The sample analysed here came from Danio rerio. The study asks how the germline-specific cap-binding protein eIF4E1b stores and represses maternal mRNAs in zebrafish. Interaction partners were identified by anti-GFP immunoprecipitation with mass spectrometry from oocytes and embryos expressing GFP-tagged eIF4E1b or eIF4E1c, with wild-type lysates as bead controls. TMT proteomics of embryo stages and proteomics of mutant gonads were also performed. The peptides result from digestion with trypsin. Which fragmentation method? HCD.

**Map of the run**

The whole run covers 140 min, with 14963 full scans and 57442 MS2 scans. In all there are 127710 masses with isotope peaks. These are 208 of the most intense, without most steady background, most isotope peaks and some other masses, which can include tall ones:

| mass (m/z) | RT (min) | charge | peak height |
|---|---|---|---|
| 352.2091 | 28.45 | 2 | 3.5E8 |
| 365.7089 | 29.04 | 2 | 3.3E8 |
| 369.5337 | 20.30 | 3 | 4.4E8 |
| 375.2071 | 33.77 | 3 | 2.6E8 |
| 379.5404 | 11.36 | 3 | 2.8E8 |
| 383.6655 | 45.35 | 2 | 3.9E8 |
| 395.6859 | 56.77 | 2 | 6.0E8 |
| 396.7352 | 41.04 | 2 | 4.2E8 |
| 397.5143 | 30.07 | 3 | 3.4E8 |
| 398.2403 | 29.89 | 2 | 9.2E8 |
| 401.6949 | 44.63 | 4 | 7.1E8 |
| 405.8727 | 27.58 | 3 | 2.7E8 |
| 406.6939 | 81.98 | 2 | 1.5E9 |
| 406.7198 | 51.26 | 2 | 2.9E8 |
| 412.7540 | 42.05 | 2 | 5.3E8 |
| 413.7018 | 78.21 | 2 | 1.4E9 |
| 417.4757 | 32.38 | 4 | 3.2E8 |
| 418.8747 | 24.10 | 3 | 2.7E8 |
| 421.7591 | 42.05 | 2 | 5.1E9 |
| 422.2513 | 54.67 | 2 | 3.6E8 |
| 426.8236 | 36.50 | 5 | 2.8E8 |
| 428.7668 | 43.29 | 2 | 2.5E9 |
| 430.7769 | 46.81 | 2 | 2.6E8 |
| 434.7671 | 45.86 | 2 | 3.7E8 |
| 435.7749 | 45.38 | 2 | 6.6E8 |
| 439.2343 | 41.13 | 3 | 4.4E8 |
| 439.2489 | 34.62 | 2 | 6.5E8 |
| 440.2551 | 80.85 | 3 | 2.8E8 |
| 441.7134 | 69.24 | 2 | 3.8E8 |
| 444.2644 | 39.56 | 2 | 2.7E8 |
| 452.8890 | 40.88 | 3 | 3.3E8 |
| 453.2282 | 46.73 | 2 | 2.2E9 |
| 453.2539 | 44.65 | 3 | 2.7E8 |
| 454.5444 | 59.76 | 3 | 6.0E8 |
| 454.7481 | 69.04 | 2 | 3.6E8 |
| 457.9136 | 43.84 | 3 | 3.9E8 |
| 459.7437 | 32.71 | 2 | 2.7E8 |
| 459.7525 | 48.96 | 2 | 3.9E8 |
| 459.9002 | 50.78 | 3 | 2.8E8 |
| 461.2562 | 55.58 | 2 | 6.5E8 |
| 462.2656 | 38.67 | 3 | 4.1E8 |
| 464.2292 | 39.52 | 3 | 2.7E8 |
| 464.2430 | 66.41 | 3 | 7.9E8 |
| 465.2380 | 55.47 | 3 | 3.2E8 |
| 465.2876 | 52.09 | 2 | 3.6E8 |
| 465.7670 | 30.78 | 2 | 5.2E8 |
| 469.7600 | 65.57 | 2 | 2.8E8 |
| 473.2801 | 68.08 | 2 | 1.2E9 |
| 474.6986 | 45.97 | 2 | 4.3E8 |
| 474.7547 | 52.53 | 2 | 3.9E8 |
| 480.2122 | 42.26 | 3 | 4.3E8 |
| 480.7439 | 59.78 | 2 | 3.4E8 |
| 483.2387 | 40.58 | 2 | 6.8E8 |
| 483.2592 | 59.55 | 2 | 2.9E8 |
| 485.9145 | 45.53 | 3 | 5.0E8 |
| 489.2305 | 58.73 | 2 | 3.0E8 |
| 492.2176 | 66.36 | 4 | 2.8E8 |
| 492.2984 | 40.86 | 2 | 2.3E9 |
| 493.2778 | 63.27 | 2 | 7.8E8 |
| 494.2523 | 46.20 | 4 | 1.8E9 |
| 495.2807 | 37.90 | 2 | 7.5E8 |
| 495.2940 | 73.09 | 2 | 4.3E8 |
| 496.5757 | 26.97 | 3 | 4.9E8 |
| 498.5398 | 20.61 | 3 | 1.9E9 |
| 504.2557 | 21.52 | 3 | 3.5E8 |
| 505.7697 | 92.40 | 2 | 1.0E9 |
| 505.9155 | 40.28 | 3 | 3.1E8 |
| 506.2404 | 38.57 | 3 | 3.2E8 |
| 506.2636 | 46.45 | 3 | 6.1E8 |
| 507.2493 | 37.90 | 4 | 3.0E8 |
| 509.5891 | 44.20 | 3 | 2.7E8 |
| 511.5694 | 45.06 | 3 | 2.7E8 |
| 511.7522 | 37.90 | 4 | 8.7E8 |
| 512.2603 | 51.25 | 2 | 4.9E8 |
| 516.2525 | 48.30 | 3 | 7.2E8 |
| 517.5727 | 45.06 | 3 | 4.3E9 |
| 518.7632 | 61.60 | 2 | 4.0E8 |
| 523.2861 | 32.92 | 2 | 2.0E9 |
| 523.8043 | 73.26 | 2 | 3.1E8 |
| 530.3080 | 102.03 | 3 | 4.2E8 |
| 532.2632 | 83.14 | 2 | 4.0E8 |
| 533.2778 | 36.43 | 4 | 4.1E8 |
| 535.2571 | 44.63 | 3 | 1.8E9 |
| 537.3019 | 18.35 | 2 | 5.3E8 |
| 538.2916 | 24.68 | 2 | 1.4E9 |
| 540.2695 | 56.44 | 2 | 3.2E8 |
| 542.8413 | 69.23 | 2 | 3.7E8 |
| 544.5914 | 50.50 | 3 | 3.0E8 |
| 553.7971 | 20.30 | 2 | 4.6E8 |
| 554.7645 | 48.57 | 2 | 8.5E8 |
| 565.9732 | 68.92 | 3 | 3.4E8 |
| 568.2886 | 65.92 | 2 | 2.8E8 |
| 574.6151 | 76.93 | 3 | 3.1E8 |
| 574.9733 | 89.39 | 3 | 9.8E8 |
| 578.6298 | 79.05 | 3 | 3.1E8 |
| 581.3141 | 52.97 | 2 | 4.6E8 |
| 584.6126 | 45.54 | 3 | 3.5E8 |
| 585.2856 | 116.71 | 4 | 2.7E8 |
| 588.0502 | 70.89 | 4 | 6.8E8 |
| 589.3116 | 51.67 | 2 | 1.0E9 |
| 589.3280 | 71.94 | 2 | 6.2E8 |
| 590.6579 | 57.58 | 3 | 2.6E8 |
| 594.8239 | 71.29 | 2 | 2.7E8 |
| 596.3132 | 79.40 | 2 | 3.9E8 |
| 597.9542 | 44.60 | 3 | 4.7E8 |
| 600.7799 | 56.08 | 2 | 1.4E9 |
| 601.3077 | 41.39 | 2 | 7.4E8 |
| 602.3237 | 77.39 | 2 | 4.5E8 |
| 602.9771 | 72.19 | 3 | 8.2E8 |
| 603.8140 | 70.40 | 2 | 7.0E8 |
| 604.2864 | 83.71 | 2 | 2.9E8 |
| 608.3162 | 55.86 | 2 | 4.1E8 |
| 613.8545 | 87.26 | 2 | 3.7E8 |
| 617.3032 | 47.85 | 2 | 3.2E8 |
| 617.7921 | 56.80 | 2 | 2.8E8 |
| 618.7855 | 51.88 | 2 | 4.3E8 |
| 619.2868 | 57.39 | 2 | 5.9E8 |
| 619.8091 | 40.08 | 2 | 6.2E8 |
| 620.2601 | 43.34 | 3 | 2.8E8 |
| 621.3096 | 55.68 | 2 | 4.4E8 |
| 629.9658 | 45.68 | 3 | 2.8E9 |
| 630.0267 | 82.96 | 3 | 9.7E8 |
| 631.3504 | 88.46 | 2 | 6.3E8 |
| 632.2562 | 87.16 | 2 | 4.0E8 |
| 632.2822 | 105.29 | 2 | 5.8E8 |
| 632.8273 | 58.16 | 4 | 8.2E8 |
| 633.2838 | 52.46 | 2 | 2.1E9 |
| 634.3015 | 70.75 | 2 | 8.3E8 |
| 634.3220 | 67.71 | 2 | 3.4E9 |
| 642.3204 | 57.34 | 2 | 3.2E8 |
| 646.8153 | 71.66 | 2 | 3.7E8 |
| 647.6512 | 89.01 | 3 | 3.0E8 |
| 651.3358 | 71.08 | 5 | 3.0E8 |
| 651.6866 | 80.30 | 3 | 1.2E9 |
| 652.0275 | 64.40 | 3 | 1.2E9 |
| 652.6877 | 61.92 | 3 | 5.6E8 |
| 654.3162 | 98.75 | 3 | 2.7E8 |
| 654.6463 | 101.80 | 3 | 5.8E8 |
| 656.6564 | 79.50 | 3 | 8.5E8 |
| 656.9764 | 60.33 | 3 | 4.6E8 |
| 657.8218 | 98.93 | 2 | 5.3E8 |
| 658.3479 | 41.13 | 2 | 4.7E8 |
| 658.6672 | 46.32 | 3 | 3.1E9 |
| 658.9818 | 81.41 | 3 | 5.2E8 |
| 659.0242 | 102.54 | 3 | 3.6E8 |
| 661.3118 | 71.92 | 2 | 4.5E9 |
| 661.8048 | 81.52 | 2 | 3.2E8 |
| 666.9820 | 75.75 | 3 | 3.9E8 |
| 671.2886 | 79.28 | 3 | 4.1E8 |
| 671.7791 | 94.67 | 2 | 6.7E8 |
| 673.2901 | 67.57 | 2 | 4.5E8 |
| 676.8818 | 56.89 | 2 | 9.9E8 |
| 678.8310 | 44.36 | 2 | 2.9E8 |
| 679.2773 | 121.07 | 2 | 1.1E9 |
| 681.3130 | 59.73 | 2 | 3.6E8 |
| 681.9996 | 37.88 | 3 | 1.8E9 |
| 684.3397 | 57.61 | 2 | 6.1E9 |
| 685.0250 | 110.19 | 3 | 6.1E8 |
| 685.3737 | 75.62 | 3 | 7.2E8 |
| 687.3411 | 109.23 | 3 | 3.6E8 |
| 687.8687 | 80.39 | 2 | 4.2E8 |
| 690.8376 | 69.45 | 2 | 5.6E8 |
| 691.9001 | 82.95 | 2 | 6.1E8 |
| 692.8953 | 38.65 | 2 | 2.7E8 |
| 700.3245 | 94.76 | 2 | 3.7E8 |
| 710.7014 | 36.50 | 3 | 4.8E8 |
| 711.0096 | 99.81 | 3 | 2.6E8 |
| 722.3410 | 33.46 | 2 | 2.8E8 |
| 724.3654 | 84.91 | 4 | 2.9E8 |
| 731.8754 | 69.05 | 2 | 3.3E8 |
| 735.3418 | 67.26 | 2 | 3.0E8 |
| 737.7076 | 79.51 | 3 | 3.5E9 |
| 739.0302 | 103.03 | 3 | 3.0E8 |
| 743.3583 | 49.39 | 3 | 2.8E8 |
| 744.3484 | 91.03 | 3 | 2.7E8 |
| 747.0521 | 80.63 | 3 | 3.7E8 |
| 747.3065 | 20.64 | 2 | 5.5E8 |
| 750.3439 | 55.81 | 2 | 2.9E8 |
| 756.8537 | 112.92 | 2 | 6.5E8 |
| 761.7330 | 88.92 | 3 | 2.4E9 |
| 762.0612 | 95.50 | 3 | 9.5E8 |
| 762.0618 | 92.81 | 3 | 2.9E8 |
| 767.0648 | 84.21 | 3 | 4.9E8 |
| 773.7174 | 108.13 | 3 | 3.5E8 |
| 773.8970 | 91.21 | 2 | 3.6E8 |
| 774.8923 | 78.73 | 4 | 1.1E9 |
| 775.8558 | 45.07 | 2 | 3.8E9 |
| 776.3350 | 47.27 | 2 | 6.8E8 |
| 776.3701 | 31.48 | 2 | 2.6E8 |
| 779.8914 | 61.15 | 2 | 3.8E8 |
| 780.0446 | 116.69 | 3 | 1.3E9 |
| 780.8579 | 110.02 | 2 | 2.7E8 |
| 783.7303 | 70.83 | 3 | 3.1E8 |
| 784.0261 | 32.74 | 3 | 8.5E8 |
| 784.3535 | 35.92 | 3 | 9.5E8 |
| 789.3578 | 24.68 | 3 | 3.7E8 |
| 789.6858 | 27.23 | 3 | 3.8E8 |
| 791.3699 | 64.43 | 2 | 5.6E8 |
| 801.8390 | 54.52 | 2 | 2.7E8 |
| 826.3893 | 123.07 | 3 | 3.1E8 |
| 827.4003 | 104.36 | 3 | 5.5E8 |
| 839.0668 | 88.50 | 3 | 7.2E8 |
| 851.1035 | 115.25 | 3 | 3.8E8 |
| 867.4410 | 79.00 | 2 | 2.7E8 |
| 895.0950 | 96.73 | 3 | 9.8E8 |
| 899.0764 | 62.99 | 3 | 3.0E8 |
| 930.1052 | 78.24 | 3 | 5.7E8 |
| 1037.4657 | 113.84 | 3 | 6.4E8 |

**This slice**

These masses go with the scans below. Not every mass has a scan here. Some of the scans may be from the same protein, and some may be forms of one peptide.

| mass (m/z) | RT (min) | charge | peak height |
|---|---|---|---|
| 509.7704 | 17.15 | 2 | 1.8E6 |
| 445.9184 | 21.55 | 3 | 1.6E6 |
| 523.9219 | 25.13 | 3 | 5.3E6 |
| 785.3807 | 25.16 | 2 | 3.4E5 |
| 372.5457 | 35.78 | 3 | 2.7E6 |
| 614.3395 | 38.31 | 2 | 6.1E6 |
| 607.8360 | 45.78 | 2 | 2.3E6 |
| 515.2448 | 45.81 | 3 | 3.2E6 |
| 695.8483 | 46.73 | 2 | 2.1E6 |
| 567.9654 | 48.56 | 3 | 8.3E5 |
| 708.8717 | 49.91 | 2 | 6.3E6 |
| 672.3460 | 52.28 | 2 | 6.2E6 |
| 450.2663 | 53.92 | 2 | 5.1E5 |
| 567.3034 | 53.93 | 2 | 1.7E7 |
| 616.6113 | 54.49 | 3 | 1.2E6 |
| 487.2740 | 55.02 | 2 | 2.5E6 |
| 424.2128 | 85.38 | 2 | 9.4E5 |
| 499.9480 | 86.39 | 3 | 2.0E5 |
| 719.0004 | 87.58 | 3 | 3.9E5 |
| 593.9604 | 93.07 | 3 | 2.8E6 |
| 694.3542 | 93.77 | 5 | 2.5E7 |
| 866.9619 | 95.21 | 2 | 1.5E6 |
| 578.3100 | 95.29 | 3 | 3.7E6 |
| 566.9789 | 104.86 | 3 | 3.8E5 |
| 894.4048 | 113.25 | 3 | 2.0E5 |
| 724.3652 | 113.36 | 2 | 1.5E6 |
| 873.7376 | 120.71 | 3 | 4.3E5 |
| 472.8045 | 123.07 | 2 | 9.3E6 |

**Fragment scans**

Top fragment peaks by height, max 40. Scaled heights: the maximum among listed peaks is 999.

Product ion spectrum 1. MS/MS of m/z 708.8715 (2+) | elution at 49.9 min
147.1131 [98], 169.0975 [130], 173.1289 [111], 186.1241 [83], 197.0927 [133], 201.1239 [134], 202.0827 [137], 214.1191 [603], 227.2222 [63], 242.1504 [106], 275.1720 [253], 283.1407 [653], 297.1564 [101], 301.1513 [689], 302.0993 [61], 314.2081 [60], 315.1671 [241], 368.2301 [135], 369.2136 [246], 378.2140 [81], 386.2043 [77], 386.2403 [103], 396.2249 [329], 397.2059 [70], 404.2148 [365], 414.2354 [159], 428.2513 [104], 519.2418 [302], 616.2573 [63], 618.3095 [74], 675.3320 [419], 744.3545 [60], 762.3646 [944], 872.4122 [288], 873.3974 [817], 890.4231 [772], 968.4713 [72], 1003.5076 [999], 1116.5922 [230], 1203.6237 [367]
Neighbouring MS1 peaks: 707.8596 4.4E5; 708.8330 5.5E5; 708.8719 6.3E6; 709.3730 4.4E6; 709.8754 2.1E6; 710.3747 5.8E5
Peak identities: 147.1131 y1; 186.1241 a2; 197.0927 b2-NH3; 201.1239 y2-NH3; 202.0827 internal-NS; 214.1191 b2; 242.1504 internal-IQ; 275.1720 y3; 283.1407 b3-H2O; 297.1564 internal-NSL-H2O; 301.1513 b3; 302.0993 internal-DEG; 314.2081 internal-SLI; 315.1671 internal-NSL; 386.2043 y4-H2O; 386.2403 a4; 396.2249 b4-H2O; 397.2059 b4-NH3; 404.2148 y4; 414.2354 b4; 428.2513 internal-NSLI; 519.2418 y5; 618.3095 y6; 675.3320 y7; 744.3545 y8-H2O; 762.3646 y8; 872.4122 y9-H2O; 873.3974 y9-NH3; 890.4231 y9; 1003.5076 y10; 1116.5922 y11; 1203.6237 y12
Call: VNSLIQSGVDEGAK (99%)

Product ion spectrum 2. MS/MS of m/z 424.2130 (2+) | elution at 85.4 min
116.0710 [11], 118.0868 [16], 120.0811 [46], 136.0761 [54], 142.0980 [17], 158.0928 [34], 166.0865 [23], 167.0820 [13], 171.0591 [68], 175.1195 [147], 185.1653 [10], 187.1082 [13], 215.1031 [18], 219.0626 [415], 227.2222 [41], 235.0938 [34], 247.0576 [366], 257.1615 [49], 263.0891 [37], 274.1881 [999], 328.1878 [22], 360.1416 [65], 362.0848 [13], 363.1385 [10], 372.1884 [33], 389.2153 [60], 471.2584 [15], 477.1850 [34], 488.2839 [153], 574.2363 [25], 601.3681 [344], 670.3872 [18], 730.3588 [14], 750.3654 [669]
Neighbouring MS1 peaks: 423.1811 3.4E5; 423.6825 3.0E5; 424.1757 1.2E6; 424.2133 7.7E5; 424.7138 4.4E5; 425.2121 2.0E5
Peak identities: 158.0928 y1-NH3; 175.1195 y1; 187.1082 internal-VD-CO; 215.1031 internal-VD; 219.0626 a2; 235.0938 internal-C[+45.9877]I-CO; 247.0576 b2; 257.1615 y2-NH3; 263.0891 internal-C[+45.9877]I; 274.1881 y2; 328.1878 internal-IVD; 360.1416 b3; 372.1884 y3-NH3; 389.2153 y3; 471.2584 y4-NH3; 477.1850 internal-C[+45.9877]IVD; 488.2839 y4; 574.2363 b5; 601.3681 y5; 750.3654 y6
Call: PC[+45.9877]IVDVR (90%)

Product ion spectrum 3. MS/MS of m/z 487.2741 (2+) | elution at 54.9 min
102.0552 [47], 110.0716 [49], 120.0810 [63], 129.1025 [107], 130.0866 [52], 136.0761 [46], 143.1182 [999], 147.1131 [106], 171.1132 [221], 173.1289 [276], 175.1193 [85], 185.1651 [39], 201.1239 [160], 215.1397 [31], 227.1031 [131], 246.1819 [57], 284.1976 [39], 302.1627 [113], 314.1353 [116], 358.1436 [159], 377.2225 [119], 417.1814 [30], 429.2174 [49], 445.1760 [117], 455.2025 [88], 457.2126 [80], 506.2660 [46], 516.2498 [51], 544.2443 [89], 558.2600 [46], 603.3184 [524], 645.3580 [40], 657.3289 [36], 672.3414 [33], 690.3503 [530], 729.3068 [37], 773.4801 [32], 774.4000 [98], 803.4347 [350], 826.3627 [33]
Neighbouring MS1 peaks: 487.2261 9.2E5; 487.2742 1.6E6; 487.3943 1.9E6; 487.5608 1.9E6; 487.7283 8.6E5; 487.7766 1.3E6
Peak identities: 102.0552 imm E; 129.1025 y1-H2O; 130.0866 y1-NH3; 143.1182 a2; 147.1131 y1; 171.1132 b2; 173.1289 internal-IS-CO; 201.1239 internal-IS; 227.1031 internal-PE; 246.1819 y2; 284.1976 b3; 302.1627 y5 2+; 314.1353 internal-SPE; 358.1436 internal-PEM; 377.2225 y3; 445.1760 internal-SPEM; 457.2126 internal-PEMV; 506.2660 y4; 603.3184 y5; 672.3414 y6-H2O; 690.3503 y6; 803.4347 y7
Call: GIISPEMVK (99%)

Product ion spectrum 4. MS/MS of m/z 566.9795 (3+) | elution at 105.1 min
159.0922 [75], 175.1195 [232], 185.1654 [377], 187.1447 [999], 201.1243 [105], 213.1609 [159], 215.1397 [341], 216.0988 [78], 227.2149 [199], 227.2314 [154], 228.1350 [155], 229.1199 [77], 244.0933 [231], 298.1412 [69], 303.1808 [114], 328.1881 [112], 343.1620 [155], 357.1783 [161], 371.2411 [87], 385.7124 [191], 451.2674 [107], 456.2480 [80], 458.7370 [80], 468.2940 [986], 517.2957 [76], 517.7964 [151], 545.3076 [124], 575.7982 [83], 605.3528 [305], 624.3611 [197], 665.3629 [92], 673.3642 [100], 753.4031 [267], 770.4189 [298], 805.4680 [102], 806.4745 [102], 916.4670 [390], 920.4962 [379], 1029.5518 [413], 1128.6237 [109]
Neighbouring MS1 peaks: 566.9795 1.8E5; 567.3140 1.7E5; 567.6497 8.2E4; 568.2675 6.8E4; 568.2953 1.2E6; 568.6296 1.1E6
Peak identities: 175.1195 y1; 187.1447 a2; 215.1397 b2; 343.1620 internal-NEV; 357.1783 internal-INE; 456.2480 internal-INEV; 458.7370 y7 2+; 624.3611 y5; 753.4031 y6; 916.4670 y7; 1029.5518 y8; 1128.6237 y9
Call: TLINEVLYEAQHLR (99%)

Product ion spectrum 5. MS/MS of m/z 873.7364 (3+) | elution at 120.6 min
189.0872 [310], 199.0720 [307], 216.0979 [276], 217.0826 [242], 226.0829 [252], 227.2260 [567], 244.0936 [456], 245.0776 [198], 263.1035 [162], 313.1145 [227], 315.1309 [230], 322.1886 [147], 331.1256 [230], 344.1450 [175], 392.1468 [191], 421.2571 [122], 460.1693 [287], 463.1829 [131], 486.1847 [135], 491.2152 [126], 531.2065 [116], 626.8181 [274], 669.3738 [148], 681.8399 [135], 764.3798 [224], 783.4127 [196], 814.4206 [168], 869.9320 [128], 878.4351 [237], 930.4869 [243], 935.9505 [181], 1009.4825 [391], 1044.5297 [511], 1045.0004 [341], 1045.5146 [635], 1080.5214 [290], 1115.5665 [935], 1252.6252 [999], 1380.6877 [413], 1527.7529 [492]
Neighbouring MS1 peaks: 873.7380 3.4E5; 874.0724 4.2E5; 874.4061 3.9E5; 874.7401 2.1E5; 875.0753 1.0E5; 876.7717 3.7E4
Peak identities: 189.0872 a2; 199.0720 b2-H2O; 216.0979 internal-TN; 217.0826 b2; 226.0829 internal-NE-H2O; 244.0936 internal-NE; 245.0776 internal-DE; 263.1035 internal-FD; 313.1145 b3-H2O; 315.1309 internal-NEA; 322.1886 y2; 331.1256 b3; 344.1450 internal-DEV; 392.1468 internal-FDE; 421.2571 y3; 460.1693 b4; 463.1829 internal-AFDE; 491.2152 internal-FDEV; 531.2065 b5; 626.8181 y10 2+; 669.3738 y5; 681.8399 y11-H2O 2+; 764.3798 y12 2+; 783.4127 y6; 878.4351 y14 2+; 930.4869 y7; 935.9505 y15 2+; 1009.4825 y16 2+; 1044.5297 y8; 1045.0004 y17 2+; 1080.5214 y18 2+; 1115.5665 y9; 1252.6252 y10; 1380.6877 y11; 1527.7529 y12
Call: DTNEAAFDEVFQHANFNTFVFR (99%)

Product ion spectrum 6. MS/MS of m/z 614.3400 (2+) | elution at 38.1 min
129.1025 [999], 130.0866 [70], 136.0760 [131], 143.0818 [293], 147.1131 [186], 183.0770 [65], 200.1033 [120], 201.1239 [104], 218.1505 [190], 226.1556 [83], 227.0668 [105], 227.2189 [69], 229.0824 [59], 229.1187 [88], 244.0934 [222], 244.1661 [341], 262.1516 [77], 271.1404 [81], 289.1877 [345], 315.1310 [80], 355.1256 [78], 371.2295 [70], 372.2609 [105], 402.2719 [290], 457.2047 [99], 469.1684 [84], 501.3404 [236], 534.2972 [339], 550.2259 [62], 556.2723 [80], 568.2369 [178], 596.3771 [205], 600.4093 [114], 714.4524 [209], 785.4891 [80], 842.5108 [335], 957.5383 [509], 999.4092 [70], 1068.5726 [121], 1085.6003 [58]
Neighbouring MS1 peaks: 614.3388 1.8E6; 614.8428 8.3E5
Peak identities: 129.1025 y1-H2O; 130.0866 y1-NH3; 143.0818 b2; 147.1131 y1; 200.1033 internal-AQ; 201.1239 y2-NH3; 218.1505 y2; 244.0934 internal-QD; 271.1404 b3; 289.1877 y3; 315.1310 internal-AQD; 402.2719 y4; 501.3404 y5; 534.2972 y11-H2O 2+; 600.4093 y6; 714.4524 y7; 785.4891 y8; 842.5108 y9; 957.5383 y10; 1068.5726 y11-NH3; 1085.6003 y11
Call: AAQDGANVVIAAK (99%)

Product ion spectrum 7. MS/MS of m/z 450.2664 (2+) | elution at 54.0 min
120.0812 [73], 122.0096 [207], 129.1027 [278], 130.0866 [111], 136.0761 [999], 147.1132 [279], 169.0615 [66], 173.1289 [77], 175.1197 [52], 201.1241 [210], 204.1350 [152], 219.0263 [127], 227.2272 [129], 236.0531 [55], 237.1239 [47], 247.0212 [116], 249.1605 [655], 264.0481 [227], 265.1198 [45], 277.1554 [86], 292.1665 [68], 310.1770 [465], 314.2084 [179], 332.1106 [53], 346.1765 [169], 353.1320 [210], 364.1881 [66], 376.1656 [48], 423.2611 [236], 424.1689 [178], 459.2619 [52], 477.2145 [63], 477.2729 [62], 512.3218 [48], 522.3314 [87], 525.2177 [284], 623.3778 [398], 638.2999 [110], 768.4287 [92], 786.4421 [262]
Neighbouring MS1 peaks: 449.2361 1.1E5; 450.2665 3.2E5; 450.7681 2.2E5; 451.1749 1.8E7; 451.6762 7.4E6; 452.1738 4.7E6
Peak identities: 129.1027 y1-H2O; 130.0866 y1-NH3; 136.0761 imm Y; 147.1132 y1; 173.1289 internal-TV-CO; 201.1241 internal-TV; 237.1239 internal-YT-CO; 249.1605 a2; 265.1198 internal-YT; 277.1554 b2; 292.1665 y2-H2O; 310.1770 y2; 314.2084 internal-TVI; 346.1765 internal-YTV-H2O; 364.1881 internal-YTV; 423.2611 y3; 459.2619 b4-H2O; 477.2729 b4; 522.3314 y4; 623.3778 y5; 768.4287 y6-H2O; 786.4421 y6
Call: LYTVIYK (99%)

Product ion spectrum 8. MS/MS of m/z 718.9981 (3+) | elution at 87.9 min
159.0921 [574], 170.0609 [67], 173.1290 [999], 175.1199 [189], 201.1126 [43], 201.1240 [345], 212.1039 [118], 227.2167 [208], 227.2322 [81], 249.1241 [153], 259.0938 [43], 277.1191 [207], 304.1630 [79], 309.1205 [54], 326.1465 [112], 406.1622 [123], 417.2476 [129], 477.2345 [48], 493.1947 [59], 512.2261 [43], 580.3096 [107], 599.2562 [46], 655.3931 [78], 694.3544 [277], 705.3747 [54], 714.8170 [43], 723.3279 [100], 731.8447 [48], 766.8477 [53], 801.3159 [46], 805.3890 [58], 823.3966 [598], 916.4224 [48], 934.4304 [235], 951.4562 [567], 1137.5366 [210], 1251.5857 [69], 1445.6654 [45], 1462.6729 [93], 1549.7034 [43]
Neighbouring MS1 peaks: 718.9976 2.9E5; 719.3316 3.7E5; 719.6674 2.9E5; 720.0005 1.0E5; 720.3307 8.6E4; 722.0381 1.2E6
Peak identities: 159.0921 imm W; 173.1290 a2; 175.1199 y1; 201.1240 b2; 212.1039 internal-PN; 249.1241 internal-FE-CO; 259.0938 internal-EE; 277.1191 internal-FE; 304.1630 y2; 326.1465 internal-PNN; 406.1622 internal-FEE; 417.2476 y3; 477.2345 b4; 493.1947 internal-FEES; 512.2261 internal-PNNW; 580.3096 y4; 694.3544 y5; 723.3279 y11-NH3 2+; 731.8447 y11 2+; 766.8477 y12-NH3 2+; 805.3890 y6-H2O; 823.3966 y6; 934.4304 y7-NH3; 951.4562 y7; 1137.5366 y8; 1251.5857 y9; 1462.6729 y11; 1549.7034 y12
Call: TVFEESPNNWQENYLER (99%)

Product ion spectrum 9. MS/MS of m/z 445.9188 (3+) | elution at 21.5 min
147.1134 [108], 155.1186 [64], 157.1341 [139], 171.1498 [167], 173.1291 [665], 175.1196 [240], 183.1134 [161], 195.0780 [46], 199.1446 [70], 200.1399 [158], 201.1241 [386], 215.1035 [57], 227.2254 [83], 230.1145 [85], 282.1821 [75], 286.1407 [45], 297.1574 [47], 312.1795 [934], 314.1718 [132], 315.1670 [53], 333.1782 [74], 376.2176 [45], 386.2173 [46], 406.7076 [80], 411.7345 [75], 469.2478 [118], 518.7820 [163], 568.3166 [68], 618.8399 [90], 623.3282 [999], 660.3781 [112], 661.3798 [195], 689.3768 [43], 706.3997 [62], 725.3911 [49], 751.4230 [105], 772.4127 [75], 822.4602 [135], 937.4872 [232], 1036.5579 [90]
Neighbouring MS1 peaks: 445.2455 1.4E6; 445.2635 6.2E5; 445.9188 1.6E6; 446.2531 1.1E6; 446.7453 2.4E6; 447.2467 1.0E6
Peak identities: 171.1498 internal-VV-CO; 173.1291 a2; 175.1196 y1; 183.1134 b2-H2O; 199.1446 internal-VV; 200.1399 internal-AK; 201.1241 b2; 215.1035 internal-VD; 282.1821 b3-H2O; 286.1407 internal-VDA; 312.1795 y2; 314.1718 internal-VVD; 315.1670 internal-DAK; 376.2176 y6 2+; 411.7345 y7 2+; 469.2478 y8 2+; 518.7820 y9 2+; 568.3166 y10 2+; 618.8399 y11 2+; 623.3282 y5; 751.4230 y6; 822.4602 y7; 937.4872 y8; 1036.5579 y9
Call: VTVVDAKPVDHR (99%)

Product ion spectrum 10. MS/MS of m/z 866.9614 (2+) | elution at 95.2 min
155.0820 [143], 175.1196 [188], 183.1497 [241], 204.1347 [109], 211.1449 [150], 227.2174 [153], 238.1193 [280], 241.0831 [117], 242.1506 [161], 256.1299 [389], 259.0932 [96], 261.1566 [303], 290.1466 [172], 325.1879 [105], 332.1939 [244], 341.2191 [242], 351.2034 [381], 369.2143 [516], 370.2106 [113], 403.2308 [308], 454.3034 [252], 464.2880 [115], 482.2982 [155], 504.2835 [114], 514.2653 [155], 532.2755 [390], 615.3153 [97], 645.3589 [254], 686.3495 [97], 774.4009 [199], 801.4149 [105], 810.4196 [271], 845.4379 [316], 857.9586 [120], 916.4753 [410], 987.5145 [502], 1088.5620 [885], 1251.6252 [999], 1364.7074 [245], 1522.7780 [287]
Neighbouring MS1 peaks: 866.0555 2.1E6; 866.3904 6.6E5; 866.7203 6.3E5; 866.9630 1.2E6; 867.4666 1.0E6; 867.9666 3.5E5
Peak identities: 155.0820 internal-PG; 183.1497 a2; 204.1347 y2; 211.1449 b2; 238.1193 internal-PGT-H2O; 256.1299 internal-PGT; 261.1566 y3; 332.1939 y4; 341.2191 a4; 351.2034 b4-H2O; 369.2143 b4; 403.2308 y5; 454.3034 a5; 464.2880 b5-H2O; 482.2982 b5; 514.2653 y6-H2O; 532.2755 y6; 645.3589 b6; 774.4009 y8; 801.4149 y17-H2O 2+; 810.4196 y17 2+; 845.4379 y9; 857.9586 precursor-H2O 2+; 916.4753 y10; 987.5145 y11; 1088.5620 b11; 1251.6252 y13; 1364.7074 y14; 1522.7780 y16
Call: LPGTIYTAAAEIEAAGGK (99%)

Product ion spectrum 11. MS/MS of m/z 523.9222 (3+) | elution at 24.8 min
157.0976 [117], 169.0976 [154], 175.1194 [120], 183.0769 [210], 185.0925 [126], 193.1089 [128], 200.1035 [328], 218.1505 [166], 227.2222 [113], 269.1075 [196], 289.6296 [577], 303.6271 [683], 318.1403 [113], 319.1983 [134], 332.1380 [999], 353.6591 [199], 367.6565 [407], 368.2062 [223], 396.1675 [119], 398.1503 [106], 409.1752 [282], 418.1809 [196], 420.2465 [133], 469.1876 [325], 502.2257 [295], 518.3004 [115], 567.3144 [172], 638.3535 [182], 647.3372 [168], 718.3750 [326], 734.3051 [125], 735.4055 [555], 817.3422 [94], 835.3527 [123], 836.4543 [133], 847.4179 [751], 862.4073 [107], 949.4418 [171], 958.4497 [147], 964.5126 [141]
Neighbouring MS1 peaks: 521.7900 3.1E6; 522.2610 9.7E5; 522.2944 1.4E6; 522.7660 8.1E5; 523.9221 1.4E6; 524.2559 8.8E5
Peak identities: 169.0976 internal-PA; 218.1505 y2; 269.1075 b2; 303.6271 b5 2+; 319.1983 y3; 332.1380 b6 2+; 367.6565 b7 2+; 368.2062 y7 2+; 398.1503 b3; 409.1752 b8-H2O 2+; 418.1809 b8 2+; 420.2465 y4; 469.1876 b4; 502.2257 b10 2+; 567.3144 y5; 638.3535 y6; 718.3750 y7-NH3; 734.3051 b7; 735.4055 y7; 817.3422 b8-H2O; 835.3527 b8; 836.4543 y8; 964.5126 y10
Call: HMEAHGATPAFTTAK (99%)

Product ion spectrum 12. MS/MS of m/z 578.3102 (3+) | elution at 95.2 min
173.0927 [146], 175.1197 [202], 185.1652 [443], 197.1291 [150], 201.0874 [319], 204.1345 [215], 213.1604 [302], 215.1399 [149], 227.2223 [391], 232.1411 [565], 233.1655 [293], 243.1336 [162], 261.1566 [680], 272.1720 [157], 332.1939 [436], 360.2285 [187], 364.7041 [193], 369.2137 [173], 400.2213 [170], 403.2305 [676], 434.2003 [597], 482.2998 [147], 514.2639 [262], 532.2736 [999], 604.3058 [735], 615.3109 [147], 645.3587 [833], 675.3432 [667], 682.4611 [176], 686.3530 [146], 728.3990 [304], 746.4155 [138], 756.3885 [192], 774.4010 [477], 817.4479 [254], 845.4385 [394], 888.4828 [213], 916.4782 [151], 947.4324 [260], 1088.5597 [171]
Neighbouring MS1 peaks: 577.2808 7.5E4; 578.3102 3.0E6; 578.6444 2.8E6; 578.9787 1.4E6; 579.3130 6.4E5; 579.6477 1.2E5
Same neutral mass as scan 10, in a different charge state and at about the same time. Shared peaks include scan 10's y2, y3, y4, y5, y6, y8, y9 and y10.
Peak identities: 173.0927 internal-TA; 197.1291 internal-TI-H2O; 201.0874 internal-AE; 204.1345 y2; 215.1399 internal-TI; 243.1336 internal-EI; 261.1566 y3; 332.1939 y4; 369.2137 b4; 403.2305 y5; 482.2998 b5; 514.2639 y6-H2O; 532.2736 y6; 645.3587 b6; 728.3990 b7-H2O; 746.4155 b7; 756.3885 y8-H2O; 774.4010 y8; 817.4479 b8; 845.4385 y9; 888.4828 b9; 916.4782 y10; 1088.5597 b11
Call: LPGTIYTAAAEIEAAGGK (99%)
Another precursor seems to contribute: VIFLEDDDIAAVSDGR (3+, m/z 578.96): 175.1197 y1; 213.1604 b2; 232.1411 y2; 360.2285 b3; 434.2003 y4; 604.3058 y6; 675.3432 y7; 947.4324 b8

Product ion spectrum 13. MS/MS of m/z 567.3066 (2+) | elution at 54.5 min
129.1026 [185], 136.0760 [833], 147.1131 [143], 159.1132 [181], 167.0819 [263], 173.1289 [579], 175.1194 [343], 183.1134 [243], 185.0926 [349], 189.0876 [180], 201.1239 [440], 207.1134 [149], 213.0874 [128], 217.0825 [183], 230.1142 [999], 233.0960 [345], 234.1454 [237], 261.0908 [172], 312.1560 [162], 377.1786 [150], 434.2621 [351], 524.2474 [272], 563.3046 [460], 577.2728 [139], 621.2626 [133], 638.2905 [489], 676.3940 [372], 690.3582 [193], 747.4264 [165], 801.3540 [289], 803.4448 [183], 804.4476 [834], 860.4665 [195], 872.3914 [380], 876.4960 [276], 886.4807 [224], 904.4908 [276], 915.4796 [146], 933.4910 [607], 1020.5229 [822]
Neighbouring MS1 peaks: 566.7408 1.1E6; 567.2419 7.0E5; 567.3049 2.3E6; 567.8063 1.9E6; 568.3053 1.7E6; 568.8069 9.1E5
Peak identities: 129.1026 y1-H2O; 147.1131 y1; 173.1289 a2; 183.1134 b2-H2O; 189.0876 internal-SE-CO; 201.1239 b2; 217.0825 internal-SE; 234.1454 y2; 312.1560 b3-H2O; 434.2621 y4; 563.3046 y5; 676.3940 y6; 747.4264 y7; 804.4476 y8; 915.4796 y9-H2O; 933.4910 y9; 1020.5229 y10
Call: LSEGAIESLSK (99%)

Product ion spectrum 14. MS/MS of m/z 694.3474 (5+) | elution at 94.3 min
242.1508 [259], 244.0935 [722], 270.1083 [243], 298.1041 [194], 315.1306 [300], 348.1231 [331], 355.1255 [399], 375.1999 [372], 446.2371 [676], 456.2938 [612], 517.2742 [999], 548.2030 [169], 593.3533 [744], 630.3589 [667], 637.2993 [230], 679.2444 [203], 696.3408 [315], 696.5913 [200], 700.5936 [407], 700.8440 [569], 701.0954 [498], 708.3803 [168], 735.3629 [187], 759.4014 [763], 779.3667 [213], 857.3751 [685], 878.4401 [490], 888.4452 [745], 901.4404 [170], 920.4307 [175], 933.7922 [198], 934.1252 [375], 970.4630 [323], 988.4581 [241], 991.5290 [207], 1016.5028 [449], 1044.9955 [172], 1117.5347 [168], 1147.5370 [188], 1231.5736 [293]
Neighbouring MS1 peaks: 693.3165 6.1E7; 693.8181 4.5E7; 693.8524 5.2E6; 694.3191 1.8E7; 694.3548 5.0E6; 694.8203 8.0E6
Peak identities: 244.0935 internal-DAG; 270.1083 internal-PDG; 315.1306 internal-QDA; 456.2938 y4; 593.3533 y5; 708.3803 y6; 857.3751 y7; 901.4404 y24 3+; 933.7922 y25 3+; 934.1252 y25 3+ iso1; 970.4630 y8; 988.4581 y17 2+; 1044.9955 y18 2+; 1117.5347 y9; 1231.5736 y10
Call: LLQDAGAPDGTLNIIHGQHDAVNFIC[+45.9877]DHPAIR (90%)
Another precursor seems to contribute: SMEAEM(ox)IQMQEELAAAER (3+, m/z 694.98): 348.1231 b3; 375.1999 y3; 446.2371 y4; 517.2742 y5; 548.2030 b5; 630.3589 y6; 759.4014 y7; 888.4452 y8; 1016.5028 y9; 1147.5370 y10

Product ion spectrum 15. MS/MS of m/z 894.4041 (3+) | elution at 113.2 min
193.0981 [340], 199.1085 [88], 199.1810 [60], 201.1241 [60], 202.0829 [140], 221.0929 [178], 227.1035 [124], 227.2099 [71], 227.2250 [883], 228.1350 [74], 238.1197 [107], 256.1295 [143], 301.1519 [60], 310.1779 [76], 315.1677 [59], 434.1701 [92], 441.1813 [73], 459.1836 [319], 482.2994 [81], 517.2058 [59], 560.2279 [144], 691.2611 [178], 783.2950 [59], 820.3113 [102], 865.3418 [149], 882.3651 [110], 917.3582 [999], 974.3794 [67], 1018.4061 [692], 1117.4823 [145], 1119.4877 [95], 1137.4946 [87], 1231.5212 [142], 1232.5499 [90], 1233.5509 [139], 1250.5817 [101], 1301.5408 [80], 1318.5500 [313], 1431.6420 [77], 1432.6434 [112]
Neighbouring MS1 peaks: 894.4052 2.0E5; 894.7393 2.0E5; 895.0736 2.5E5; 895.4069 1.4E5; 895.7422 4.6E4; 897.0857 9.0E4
Peak identities: 193.0981 a2; 199.1085 internal-PT; 201.1241 internal-IS; 202.0829 internal-SN; 221.0929 b2; 227.1035 internal-PE; 238.1197 internal-GPT-H2O; 256.1295 internal-GPT; 301.1519 internal-SNV; 310.1779 y2; 315.1677 internal-ISN; 434.1701 internal-N[+0.9840]GNF; 459.1836 y7 2+; 560.2279 y4; 691.2611 y5; 783.2950 b7; 820.3113 y6; 865.3418 b8-NH3; 882.3651 b8; 917.3582 y7; 1018.4061 y8; 1117.4823 y9; 1119.4877 b11-H2O; 1137.4946 b11; 1231.5212 y10; 1232.5499 b12-H2O; 1233.5509 b12-NH3; 1250.5817 b12; 1301.5408 y11-NH3; 1318.5500 y11; 1431.6420 y12; 1432.6434 y12 iso1
Call: GYEN[+0.9840]GNFVGPTIISNVTPEMTC[+45.9877]YK (75%); alternatively GYENGN[+0.9840]FVGPTIISNVTPEMTC[+45.9877]YK (10%); alternatively none of these (15%)

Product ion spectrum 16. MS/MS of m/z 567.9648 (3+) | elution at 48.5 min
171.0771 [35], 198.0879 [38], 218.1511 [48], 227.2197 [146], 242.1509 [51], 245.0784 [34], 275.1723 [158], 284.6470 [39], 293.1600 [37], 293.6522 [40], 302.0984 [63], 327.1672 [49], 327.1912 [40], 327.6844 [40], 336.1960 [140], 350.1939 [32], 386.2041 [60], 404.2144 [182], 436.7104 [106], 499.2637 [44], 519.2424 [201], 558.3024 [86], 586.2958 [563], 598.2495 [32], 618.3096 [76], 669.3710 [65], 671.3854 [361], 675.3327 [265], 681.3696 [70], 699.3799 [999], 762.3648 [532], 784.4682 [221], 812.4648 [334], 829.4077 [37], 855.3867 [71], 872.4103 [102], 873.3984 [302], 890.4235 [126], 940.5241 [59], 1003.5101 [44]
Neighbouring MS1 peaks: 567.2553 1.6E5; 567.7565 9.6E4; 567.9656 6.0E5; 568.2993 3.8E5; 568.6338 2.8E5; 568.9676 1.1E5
Compared with scan 1, the neutral mass is about 285.14 Da heavier. Shared peaks include scan 1's y3, y4, y5, y6, y7, y8, y9 and y10. Moved by the same mass: that scan's b2 to 499.2637 (b4 here), b3 to 586.2958 (b5 here), b4 to 699.3799 (b6 here).
Peak identities: 218.1511 y2; 242.1509 internal-IQ; 245.0784 internal-DE; 275.1723 y3; 284.6470 b5-H2O 2+; 293.6522 b5 2+; 302.0984 internal-DEG; 350.1939 b6 2+; 386.2041 y4-H2O; 404.2144 y4; 436.7104 y9-H2O 2+; 499.2637 b4; 519.2424 y5; 558.3024 a5; 586.2958 b5; 618.3096 y6; 671.3854 a6; 675.3327 y7; 681.3696 b6-H2O; 699.3799 b6; 762.3648 y8; 784.4682 a7; 812.4648 b7; 872.4103 y9-H2O; 873.3984 y9-NH3; 890.4235 y9; 940.5241 b8; 1003.5101 y10
Call: ERVNSLIQSGVDEGAK (99%)

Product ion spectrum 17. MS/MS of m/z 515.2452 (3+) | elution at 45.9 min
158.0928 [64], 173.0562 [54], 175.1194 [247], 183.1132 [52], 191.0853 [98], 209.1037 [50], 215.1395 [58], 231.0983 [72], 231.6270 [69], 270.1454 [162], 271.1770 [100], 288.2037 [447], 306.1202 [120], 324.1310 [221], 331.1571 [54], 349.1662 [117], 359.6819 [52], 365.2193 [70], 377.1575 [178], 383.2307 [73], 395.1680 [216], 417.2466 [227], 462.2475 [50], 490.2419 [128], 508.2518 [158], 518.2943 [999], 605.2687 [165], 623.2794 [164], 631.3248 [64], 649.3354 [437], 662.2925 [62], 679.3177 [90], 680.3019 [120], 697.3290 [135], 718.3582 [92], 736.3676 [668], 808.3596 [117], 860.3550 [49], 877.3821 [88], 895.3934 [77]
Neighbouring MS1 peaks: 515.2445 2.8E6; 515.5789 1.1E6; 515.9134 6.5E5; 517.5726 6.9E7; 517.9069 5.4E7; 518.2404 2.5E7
Peak identities: 158.0928 y1-NH3; 173.0562 internal-DG; 175.1194 y1; 209.1037 internal-HA; 231.0983 internal-TE; 271.1770 y2-NH3; 288.2037 y2; 306.1202 b3-H2O; 324.1310 b3; 359.6819 y6-H2O 2+; 377.1575 b4-H2O; 395.1680 b4; 417.2466 y3; 490.2419 b5-H2O; 508.2518 b5; 518.2943 y4; 605.2687 b6-H2O; 623.2794 b6; 631.3248 y5-H2O; 649.3354 y5; 662.2925 b7-H2O; 680.3019 b7; 718.3582 y6-H2O; 736.3676 y6; 808.3596 b8; 877.3821 b9-H2O; 895.3934 b9
Call: EGHALDGQSMTELR (99%)

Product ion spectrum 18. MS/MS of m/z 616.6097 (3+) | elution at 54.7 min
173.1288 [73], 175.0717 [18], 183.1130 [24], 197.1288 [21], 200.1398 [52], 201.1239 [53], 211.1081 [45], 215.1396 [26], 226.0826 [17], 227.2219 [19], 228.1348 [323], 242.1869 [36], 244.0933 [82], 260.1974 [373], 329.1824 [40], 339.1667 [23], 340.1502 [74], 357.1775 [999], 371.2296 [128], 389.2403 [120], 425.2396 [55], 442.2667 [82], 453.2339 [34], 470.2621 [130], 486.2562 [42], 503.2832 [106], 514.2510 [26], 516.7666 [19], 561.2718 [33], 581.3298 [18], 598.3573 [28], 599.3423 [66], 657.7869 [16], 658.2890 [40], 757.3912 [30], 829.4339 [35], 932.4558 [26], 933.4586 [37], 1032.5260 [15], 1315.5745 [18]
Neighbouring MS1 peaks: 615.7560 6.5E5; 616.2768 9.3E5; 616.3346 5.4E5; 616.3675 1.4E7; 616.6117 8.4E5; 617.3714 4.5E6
Peak identities: 175.0717 b2; 200.1398 y2-H2O; 201.1239 y2-NH3; 561.2718 y5; 657.7869 y12 2+; 658.2890 y12 2+ iso1; 757.3912 y7
Call: SSIGSTPSC[+45.9877]SHPVPDMAK with an M+1 precursor (60%); alternatively none of these (40%)

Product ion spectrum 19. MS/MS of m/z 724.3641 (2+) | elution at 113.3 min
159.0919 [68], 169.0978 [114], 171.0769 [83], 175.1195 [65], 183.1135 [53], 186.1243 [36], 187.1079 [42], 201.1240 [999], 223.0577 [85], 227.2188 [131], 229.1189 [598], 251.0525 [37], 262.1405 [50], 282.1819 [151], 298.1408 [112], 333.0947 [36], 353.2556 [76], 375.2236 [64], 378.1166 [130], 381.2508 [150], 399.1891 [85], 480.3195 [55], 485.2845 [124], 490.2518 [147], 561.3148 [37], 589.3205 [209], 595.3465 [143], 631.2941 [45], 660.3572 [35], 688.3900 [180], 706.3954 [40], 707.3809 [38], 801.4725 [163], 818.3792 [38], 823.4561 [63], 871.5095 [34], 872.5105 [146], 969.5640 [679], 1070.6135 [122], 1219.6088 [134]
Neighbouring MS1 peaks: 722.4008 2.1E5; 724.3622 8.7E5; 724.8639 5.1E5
Peak identities: 169.0978 internal-PA; 201.1240 a2; 223.0577 internal-C[+45.9877]T-CO; 229.1189 b2; 251.0525 internal-C[+45.9877]T; 262.1405 y2; 282.1819 internal-PAL; 375.2236 y3; 378.1166 b3; 381.2508 internal-PALV; 480.3195 internal-PALVV; 485.2845 y9 2+; 490.2518 y4; 589.3205 y5; 595.3465 internal-PALVVD; 688.3900 y6; 801.4725 y7; 872.5105 y8; 969.5640 y9; 1070.6135 y10; 1219.6088 y11
Call: DLC[+45.9877]TPALVVDLDK (90%)

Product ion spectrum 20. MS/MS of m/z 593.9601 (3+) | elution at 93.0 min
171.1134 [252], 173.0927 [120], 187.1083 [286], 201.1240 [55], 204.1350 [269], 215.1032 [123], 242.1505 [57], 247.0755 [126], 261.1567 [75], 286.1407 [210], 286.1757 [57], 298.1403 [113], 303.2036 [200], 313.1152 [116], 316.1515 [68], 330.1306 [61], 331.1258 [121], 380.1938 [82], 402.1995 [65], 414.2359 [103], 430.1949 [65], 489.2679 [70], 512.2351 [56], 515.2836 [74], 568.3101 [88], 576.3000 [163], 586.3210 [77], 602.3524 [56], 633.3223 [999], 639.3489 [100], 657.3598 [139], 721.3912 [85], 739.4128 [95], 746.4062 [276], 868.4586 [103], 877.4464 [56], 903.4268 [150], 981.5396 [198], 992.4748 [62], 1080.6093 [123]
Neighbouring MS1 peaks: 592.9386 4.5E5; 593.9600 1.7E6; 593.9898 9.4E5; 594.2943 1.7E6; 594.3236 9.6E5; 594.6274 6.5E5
Peak identities: 171.1134 internal-LG; 173.0927 b2; 187.1083 y2-NH3; 204.1350 y2; 242.1505 internal-IQ; 247.0755 internal-MD; 286.1407 internal-EVG; 286.1757 b3; 298.1403 internal-SEV-H2O; 303.2036 y3; 316.1515 internal-SEV; 331.1258 internal-GGSE; 414.2359 b4; 515.2836 b5; 568.3101 b6-H2O; 576.3000 y6; 586.3210 b6; 633.3223 y7; 639.3489 b7-H2O; 657.3598 b7; 746.4062 y8; 877.4464 y9; 903.4268 b9; 992.4748 y10
Call: TAIQTAAMDMLGGSEVGK (99%)

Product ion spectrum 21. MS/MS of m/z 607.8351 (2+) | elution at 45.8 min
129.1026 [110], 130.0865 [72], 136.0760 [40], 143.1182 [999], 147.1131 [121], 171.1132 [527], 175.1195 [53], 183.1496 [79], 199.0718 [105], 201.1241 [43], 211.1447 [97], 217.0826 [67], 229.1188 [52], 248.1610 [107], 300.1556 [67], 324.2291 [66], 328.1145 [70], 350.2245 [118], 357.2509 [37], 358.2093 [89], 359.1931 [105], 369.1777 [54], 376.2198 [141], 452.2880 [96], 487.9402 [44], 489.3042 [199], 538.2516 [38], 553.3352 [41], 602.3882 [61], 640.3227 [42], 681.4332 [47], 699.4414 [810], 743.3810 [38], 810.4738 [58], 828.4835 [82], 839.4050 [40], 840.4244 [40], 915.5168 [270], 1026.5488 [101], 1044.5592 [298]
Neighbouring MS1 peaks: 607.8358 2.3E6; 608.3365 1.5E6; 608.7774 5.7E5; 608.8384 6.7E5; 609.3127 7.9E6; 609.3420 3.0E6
Peak identities: 129.1026 y1-H2O; 130.0865 y1-NH3; 143.1182 a2; 147.1131 y1; 171.1132 b2; 183.1496 internal-PL-CO; 199.0718 internal-ES-H2O; 201.1241 internal-VE-CO; 211.1447 internal-PL; 217.0826 internal-ES; 229.1188 internal-VE; 248.1610 y2; 300.1556 b3; 324.2291 internal-PLL; 350.2245 y6 2+; 358.2093 y3-H2O; 359.1931 y3-NH3; 369.1777 b4-H2O; 376.2198 y3; 452.2880 internal-PLLQ; 489.3042 y4; 553.3352 internal-PLLQT; 602.3882 y5; 681.4332 y6-H2O; 699.4414 y6; 810.4738 y7-H2O; 828.4835 y7; 915.5168 y8; 1026.5488 y9-H2O; 1044.5592 y9
Call: AVESEPLLQTK (99%)

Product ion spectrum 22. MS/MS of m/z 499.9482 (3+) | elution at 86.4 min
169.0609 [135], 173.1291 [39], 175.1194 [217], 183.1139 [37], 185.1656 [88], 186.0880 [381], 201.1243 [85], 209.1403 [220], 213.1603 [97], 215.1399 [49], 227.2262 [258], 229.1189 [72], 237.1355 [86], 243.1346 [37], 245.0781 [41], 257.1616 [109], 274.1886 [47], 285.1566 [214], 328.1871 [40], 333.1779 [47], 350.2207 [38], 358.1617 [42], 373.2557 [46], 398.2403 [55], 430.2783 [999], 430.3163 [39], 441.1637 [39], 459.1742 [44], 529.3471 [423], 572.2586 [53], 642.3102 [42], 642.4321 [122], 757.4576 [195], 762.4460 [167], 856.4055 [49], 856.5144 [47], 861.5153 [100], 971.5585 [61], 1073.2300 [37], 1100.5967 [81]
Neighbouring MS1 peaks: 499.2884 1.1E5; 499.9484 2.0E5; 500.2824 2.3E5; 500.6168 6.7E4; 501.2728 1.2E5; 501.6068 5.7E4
Peak identities: 169.0609 b2-NH3; 175.1194 y1; 185.1656 internal-VI-CO; 186.0880 b2; 201.1243 internal-DL-CO; 213.1603 internal-VI; 215.1399 internal-IE-CO; 229.1189 internal-DL; 243.1346 internal-IE; 245.0781 internal-ED; 257.1616 a3; 274.1886 y2; 285.1566 b3; 328.1871 internal-VDL; 358.1617 internal-IED; 373.2557 y3; 398.2403 b4; 430.2783 y4; 459.1742 internal-EDVD; 529.3471 y5; 642.3102 b6; 642.4321 y6; 757.4576 y7; 856.4055 b8; 971.5585 y9; 1100.5967 y10
Call: GQVIEDVDLVGVVR (99%)

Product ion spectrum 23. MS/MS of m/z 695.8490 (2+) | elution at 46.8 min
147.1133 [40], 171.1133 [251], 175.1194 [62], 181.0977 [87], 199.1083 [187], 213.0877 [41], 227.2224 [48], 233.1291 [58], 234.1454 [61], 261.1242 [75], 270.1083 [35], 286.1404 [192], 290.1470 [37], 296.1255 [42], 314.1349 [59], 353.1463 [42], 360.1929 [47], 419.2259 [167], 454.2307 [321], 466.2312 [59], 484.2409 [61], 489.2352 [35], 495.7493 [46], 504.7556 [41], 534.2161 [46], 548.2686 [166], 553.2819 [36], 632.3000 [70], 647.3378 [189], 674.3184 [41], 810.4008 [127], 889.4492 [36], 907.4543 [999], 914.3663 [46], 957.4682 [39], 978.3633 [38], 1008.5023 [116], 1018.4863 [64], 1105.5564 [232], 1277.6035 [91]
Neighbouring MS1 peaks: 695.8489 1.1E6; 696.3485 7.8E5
Peak identities: 147.1133 y1; 171.1133 b2; 181.0977 internal-PT-H2O; 199.1083 internal-PT; 213.0877 internal-DP; 233.1291 internal-PY-CO; 234.1454 y2; 261.1242 internal-PY; 270.1083 internal-GDP; 286.1404 b3; 296.1255 internal-DPT-H2O; 314.1349 internal-DPT; 360.1929 internal-PYV; 419.2259 y4; 454.2307 y8 2+; 466.2312 b5-H2O; 484.2409 b5; 489.2352 internal-PYVE; 495.7493 y9-H2O 2+; 504.7556 y9 2+; 548.2686 y5; 553.2819 y10 2+; 647.3378 y6; 674.3184 internal-PYVEGQ; 810.4008 y7; 889.4492 y8-H2O; 907.4543 y8; 1008.5023 y9; 1105.5564 y10; 1277.6035 y12
Call: IGDPTPYVEGQSK (99%)

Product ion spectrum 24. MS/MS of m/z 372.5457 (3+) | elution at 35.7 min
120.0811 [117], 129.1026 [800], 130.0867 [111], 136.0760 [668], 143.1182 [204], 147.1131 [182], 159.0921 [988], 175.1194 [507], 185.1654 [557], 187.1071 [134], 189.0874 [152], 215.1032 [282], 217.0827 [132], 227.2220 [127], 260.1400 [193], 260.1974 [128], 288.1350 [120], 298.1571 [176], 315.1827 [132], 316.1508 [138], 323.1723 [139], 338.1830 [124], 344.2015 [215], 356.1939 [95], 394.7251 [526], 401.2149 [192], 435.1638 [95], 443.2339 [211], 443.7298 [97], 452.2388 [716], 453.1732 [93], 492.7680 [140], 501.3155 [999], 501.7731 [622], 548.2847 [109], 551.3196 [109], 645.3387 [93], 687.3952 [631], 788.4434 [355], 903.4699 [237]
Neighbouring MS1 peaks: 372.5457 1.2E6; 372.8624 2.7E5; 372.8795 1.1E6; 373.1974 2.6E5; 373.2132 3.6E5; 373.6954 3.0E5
Peak identities: 159.0921 imm W; 175.1194 y1; 185.1654 a2; 187.1071 internal-VD-CO; 189.0874 internal-DT-CO; 215.1032 internal-VD; 217.0827 internal-DT; 260.1400 internal-TW-CO; 288.1350 internal-TW; 315.1827 internal-WK; 316.1508 internal-VDT; 344.2015 y5 2+; 356.1939 y3-NH3; 394.7251 y6 2+; 443.2339 y7-H2O 2+; 443.7298 y7-NH3 2+; 452.2388 y7 2+; 492.7680 y8-H2O 2+; 501.3155 y4; 501.7731 y8 2+; 687.3952 y5; 788.4434 y6; 903.4699 y7
Call: IVDTWKPTR (99%)

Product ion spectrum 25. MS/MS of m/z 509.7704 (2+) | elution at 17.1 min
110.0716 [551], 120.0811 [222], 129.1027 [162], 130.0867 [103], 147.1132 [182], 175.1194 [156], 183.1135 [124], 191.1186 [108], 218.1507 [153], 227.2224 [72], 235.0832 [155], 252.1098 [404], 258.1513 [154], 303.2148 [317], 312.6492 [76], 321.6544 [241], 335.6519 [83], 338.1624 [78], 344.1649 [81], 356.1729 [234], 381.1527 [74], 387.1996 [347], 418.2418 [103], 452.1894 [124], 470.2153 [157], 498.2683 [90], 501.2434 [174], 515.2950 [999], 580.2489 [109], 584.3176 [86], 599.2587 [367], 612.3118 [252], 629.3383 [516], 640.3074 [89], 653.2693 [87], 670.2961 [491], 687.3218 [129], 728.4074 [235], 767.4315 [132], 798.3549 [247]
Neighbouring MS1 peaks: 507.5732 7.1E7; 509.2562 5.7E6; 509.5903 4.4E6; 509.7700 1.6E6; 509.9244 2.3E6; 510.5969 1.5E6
Peak identities: 110.0716 imm H; 129.1027 y1-H2O; 130.0867 y1-NH3; 147.1132 y1; 218.1507 y2; 235.0832 b2-NH3; 252.1098 b2; 335.6519 b6-H2O 2+; 670.2961 b6-H2O; 767.4315 y7
Call: NHTAYTIAK (90%)
Another precursor seems to contribute: AFHNEAQVNPDRK (3+, m/z 509.26): 303.2148 y2; 356.1729 b3; 418.2418 y3; 470.2153 b4; 515.2950 y4; 599.2587 b5; 629.3383 y5; 728.4074 y6; 798.3549 b7

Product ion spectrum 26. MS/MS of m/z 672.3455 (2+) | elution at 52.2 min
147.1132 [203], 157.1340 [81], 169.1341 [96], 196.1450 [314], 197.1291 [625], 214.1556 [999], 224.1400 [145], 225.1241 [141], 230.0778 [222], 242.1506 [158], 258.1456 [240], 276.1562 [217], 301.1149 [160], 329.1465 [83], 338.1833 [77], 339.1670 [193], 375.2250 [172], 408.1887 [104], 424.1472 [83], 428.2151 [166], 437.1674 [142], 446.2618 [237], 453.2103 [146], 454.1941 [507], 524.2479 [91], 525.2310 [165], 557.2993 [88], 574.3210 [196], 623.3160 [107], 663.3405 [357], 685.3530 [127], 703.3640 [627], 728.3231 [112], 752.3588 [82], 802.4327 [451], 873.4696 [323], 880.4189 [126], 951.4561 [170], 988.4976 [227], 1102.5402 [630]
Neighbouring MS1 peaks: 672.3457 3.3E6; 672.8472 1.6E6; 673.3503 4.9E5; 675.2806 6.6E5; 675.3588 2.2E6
Peak identities: 147.1132 y1; 214.1556 a2; 224.1400 b2-H2O; 225.1241 b2-NH3; 230.0778 internal-ND; 242.1506 b2; 258.1456 y2-H2O; 276.1562 y2; 301.1149 internal-NDA; 329.1465 internal-EQA; 338.1833 b3-H2O; 339.1670 b3-NH3; 375.2250 y3; 428.2151 internal-AVEQ; 446.2618 y4; 453.2103 b4-H2O; 454.1941 b4-NH3; 524.2479 b5-H2O; 525.2310 b5-NH3; 557.2993 y5-NH3; 574.3210 y5; 623.3160 b6-H2O; 663.3405 precursor-H2O 2+; 685.3530 y6-H2O; 703.3640 y6; 752.3588 b7-H2O; 802.4327 y7; 873.4696 y8; 880.4189 b8-H2O; 951.4561 b9-H2O; 988.4976 y9; 1102.5402 y10
Call: QINDAVEQAVEK (99%)

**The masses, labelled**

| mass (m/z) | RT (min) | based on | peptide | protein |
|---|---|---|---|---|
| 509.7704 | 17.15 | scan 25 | NHTAYTIAK | hsdl2 |
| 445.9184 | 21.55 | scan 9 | VTVVDAKPVDHR | rpa1 |
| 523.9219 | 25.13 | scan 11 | HMEAHGATPAFTTAK | hsdl2 |
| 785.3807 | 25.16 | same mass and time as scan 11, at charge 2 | HMEAHGATPAFTTAK | hsdl2 |
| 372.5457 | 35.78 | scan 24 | IVDTWKPTR | D-serine dehydratase (A0AB13A9S2) |
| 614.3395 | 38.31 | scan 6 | AAQDGANVVIAAK | hsdl2 |
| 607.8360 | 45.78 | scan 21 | AVESEPLLQTK | lbr |
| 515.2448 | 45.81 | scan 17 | EGHALDGQSMTELR | rpa1 |
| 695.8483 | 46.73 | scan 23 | IGDPTPYVEGQSK | rpa1 |
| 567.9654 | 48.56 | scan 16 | ERVNSLIQSGVDEGAK | aldh6a1 |
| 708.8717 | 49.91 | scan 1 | VNSLIQSGVDEGAK | aldh6a1 |
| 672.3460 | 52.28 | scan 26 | QINDAVEQAVEK | hsdl2 |
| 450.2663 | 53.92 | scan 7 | LYTVIYK | lbr |
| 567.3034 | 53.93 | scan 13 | LSEGAIESLSK | rpa1 |
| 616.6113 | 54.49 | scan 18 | SSIGSTPSC[+45.9877]SHPVPDMAK with an M+1 precursor (uncertain) | D-serine dehydratase (A0AB13A9S2), if the peptide is right |
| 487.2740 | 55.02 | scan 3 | GIISPEMVK | hsdl2 |
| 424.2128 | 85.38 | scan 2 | PC[+45.9877]IVDVR | hsdl2 |
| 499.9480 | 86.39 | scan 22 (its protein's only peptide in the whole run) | GQVIEDVDLVGVVR | surf1 (rests on one peptide) |
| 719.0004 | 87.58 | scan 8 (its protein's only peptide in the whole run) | TVFEESPNNWQENYLER | Uncharacterized protein LOC556635 (A3KNG1) (rests on one peptide) |
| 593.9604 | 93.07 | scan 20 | TAIQTAAMDMLGGSEVGK | hsdl2 |
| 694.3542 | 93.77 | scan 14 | LLQDAGAPDGTLNIIHGQHDAVNFIC[+45.9877]DHPAIR | aldh6a1 |
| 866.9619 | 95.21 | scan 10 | LPGTIYTAAAEIEAAGGK | hsdl2 |
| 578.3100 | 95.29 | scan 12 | LPGTIYTAAAEIEAAGGK | hsdl2 |
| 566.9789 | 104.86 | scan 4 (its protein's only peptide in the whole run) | TLINEVLYEAQHLR | henmt1 (rests on one peptide) |
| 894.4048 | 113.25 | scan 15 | GYEN[+0.9840]GNFVGPTIISNVTPEMTC[+45.9877]YK (site uncertain) | aldh6a1 |
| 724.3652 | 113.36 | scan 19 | DLC[+45.9877]TPALVVDLDK | D-serine dehydratase (A0AB13A9S2) |
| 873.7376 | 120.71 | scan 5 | DTNEAAFDEVFQHANFNTFVFR | rpa1 |
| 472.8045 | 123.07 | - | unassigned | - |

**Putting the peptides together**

- Scans 1, 14, 15 and 16: 4 peptides of Methylmalonate-semialdehyde/malonate-semialdehyde dehydrogenase [acylating], mitochondrial (aldh6a1, Q6DHT4). These scans cover residues 214-245, 355-370 and 382-405 of its 525 residues.
- Scans 2, 3, 6, 10, 11, 12, 20, 25 and 26: 8 peptides of Hydroxysteroid dehydrogenase-like protein 2 (hsdl2, Q6P5L8). These scans cover residues 30-42, 50-67, 70-76, 80-91, 164-172, 199-216, 284-298 and 316-324 of its 415 residues.
- Scans 5, 9, 13, 17 and 23: 5 peptides of Replication protein A 70 kDa DNA-binding subunit (rpa1, Q6NY74). These scans cover residues 5-15, 111-123, 404-417, 537-558 and 574-585 of its 601 residues.
- Scans 7 and 21: 2 peptides of Delta(14)-sterol reductase LBR (lbr, A0A8M9PP65). These scans cover residues 36-42 and 190-200 of its 619 residues.
- Scans 19 and 24: 2 peptides of D-serine dehydratase (zgc:162816, A0AB13A9S2). These scans cover residues 9-21 and 362-370 of its 372 residues. Scan 18 may belong here too.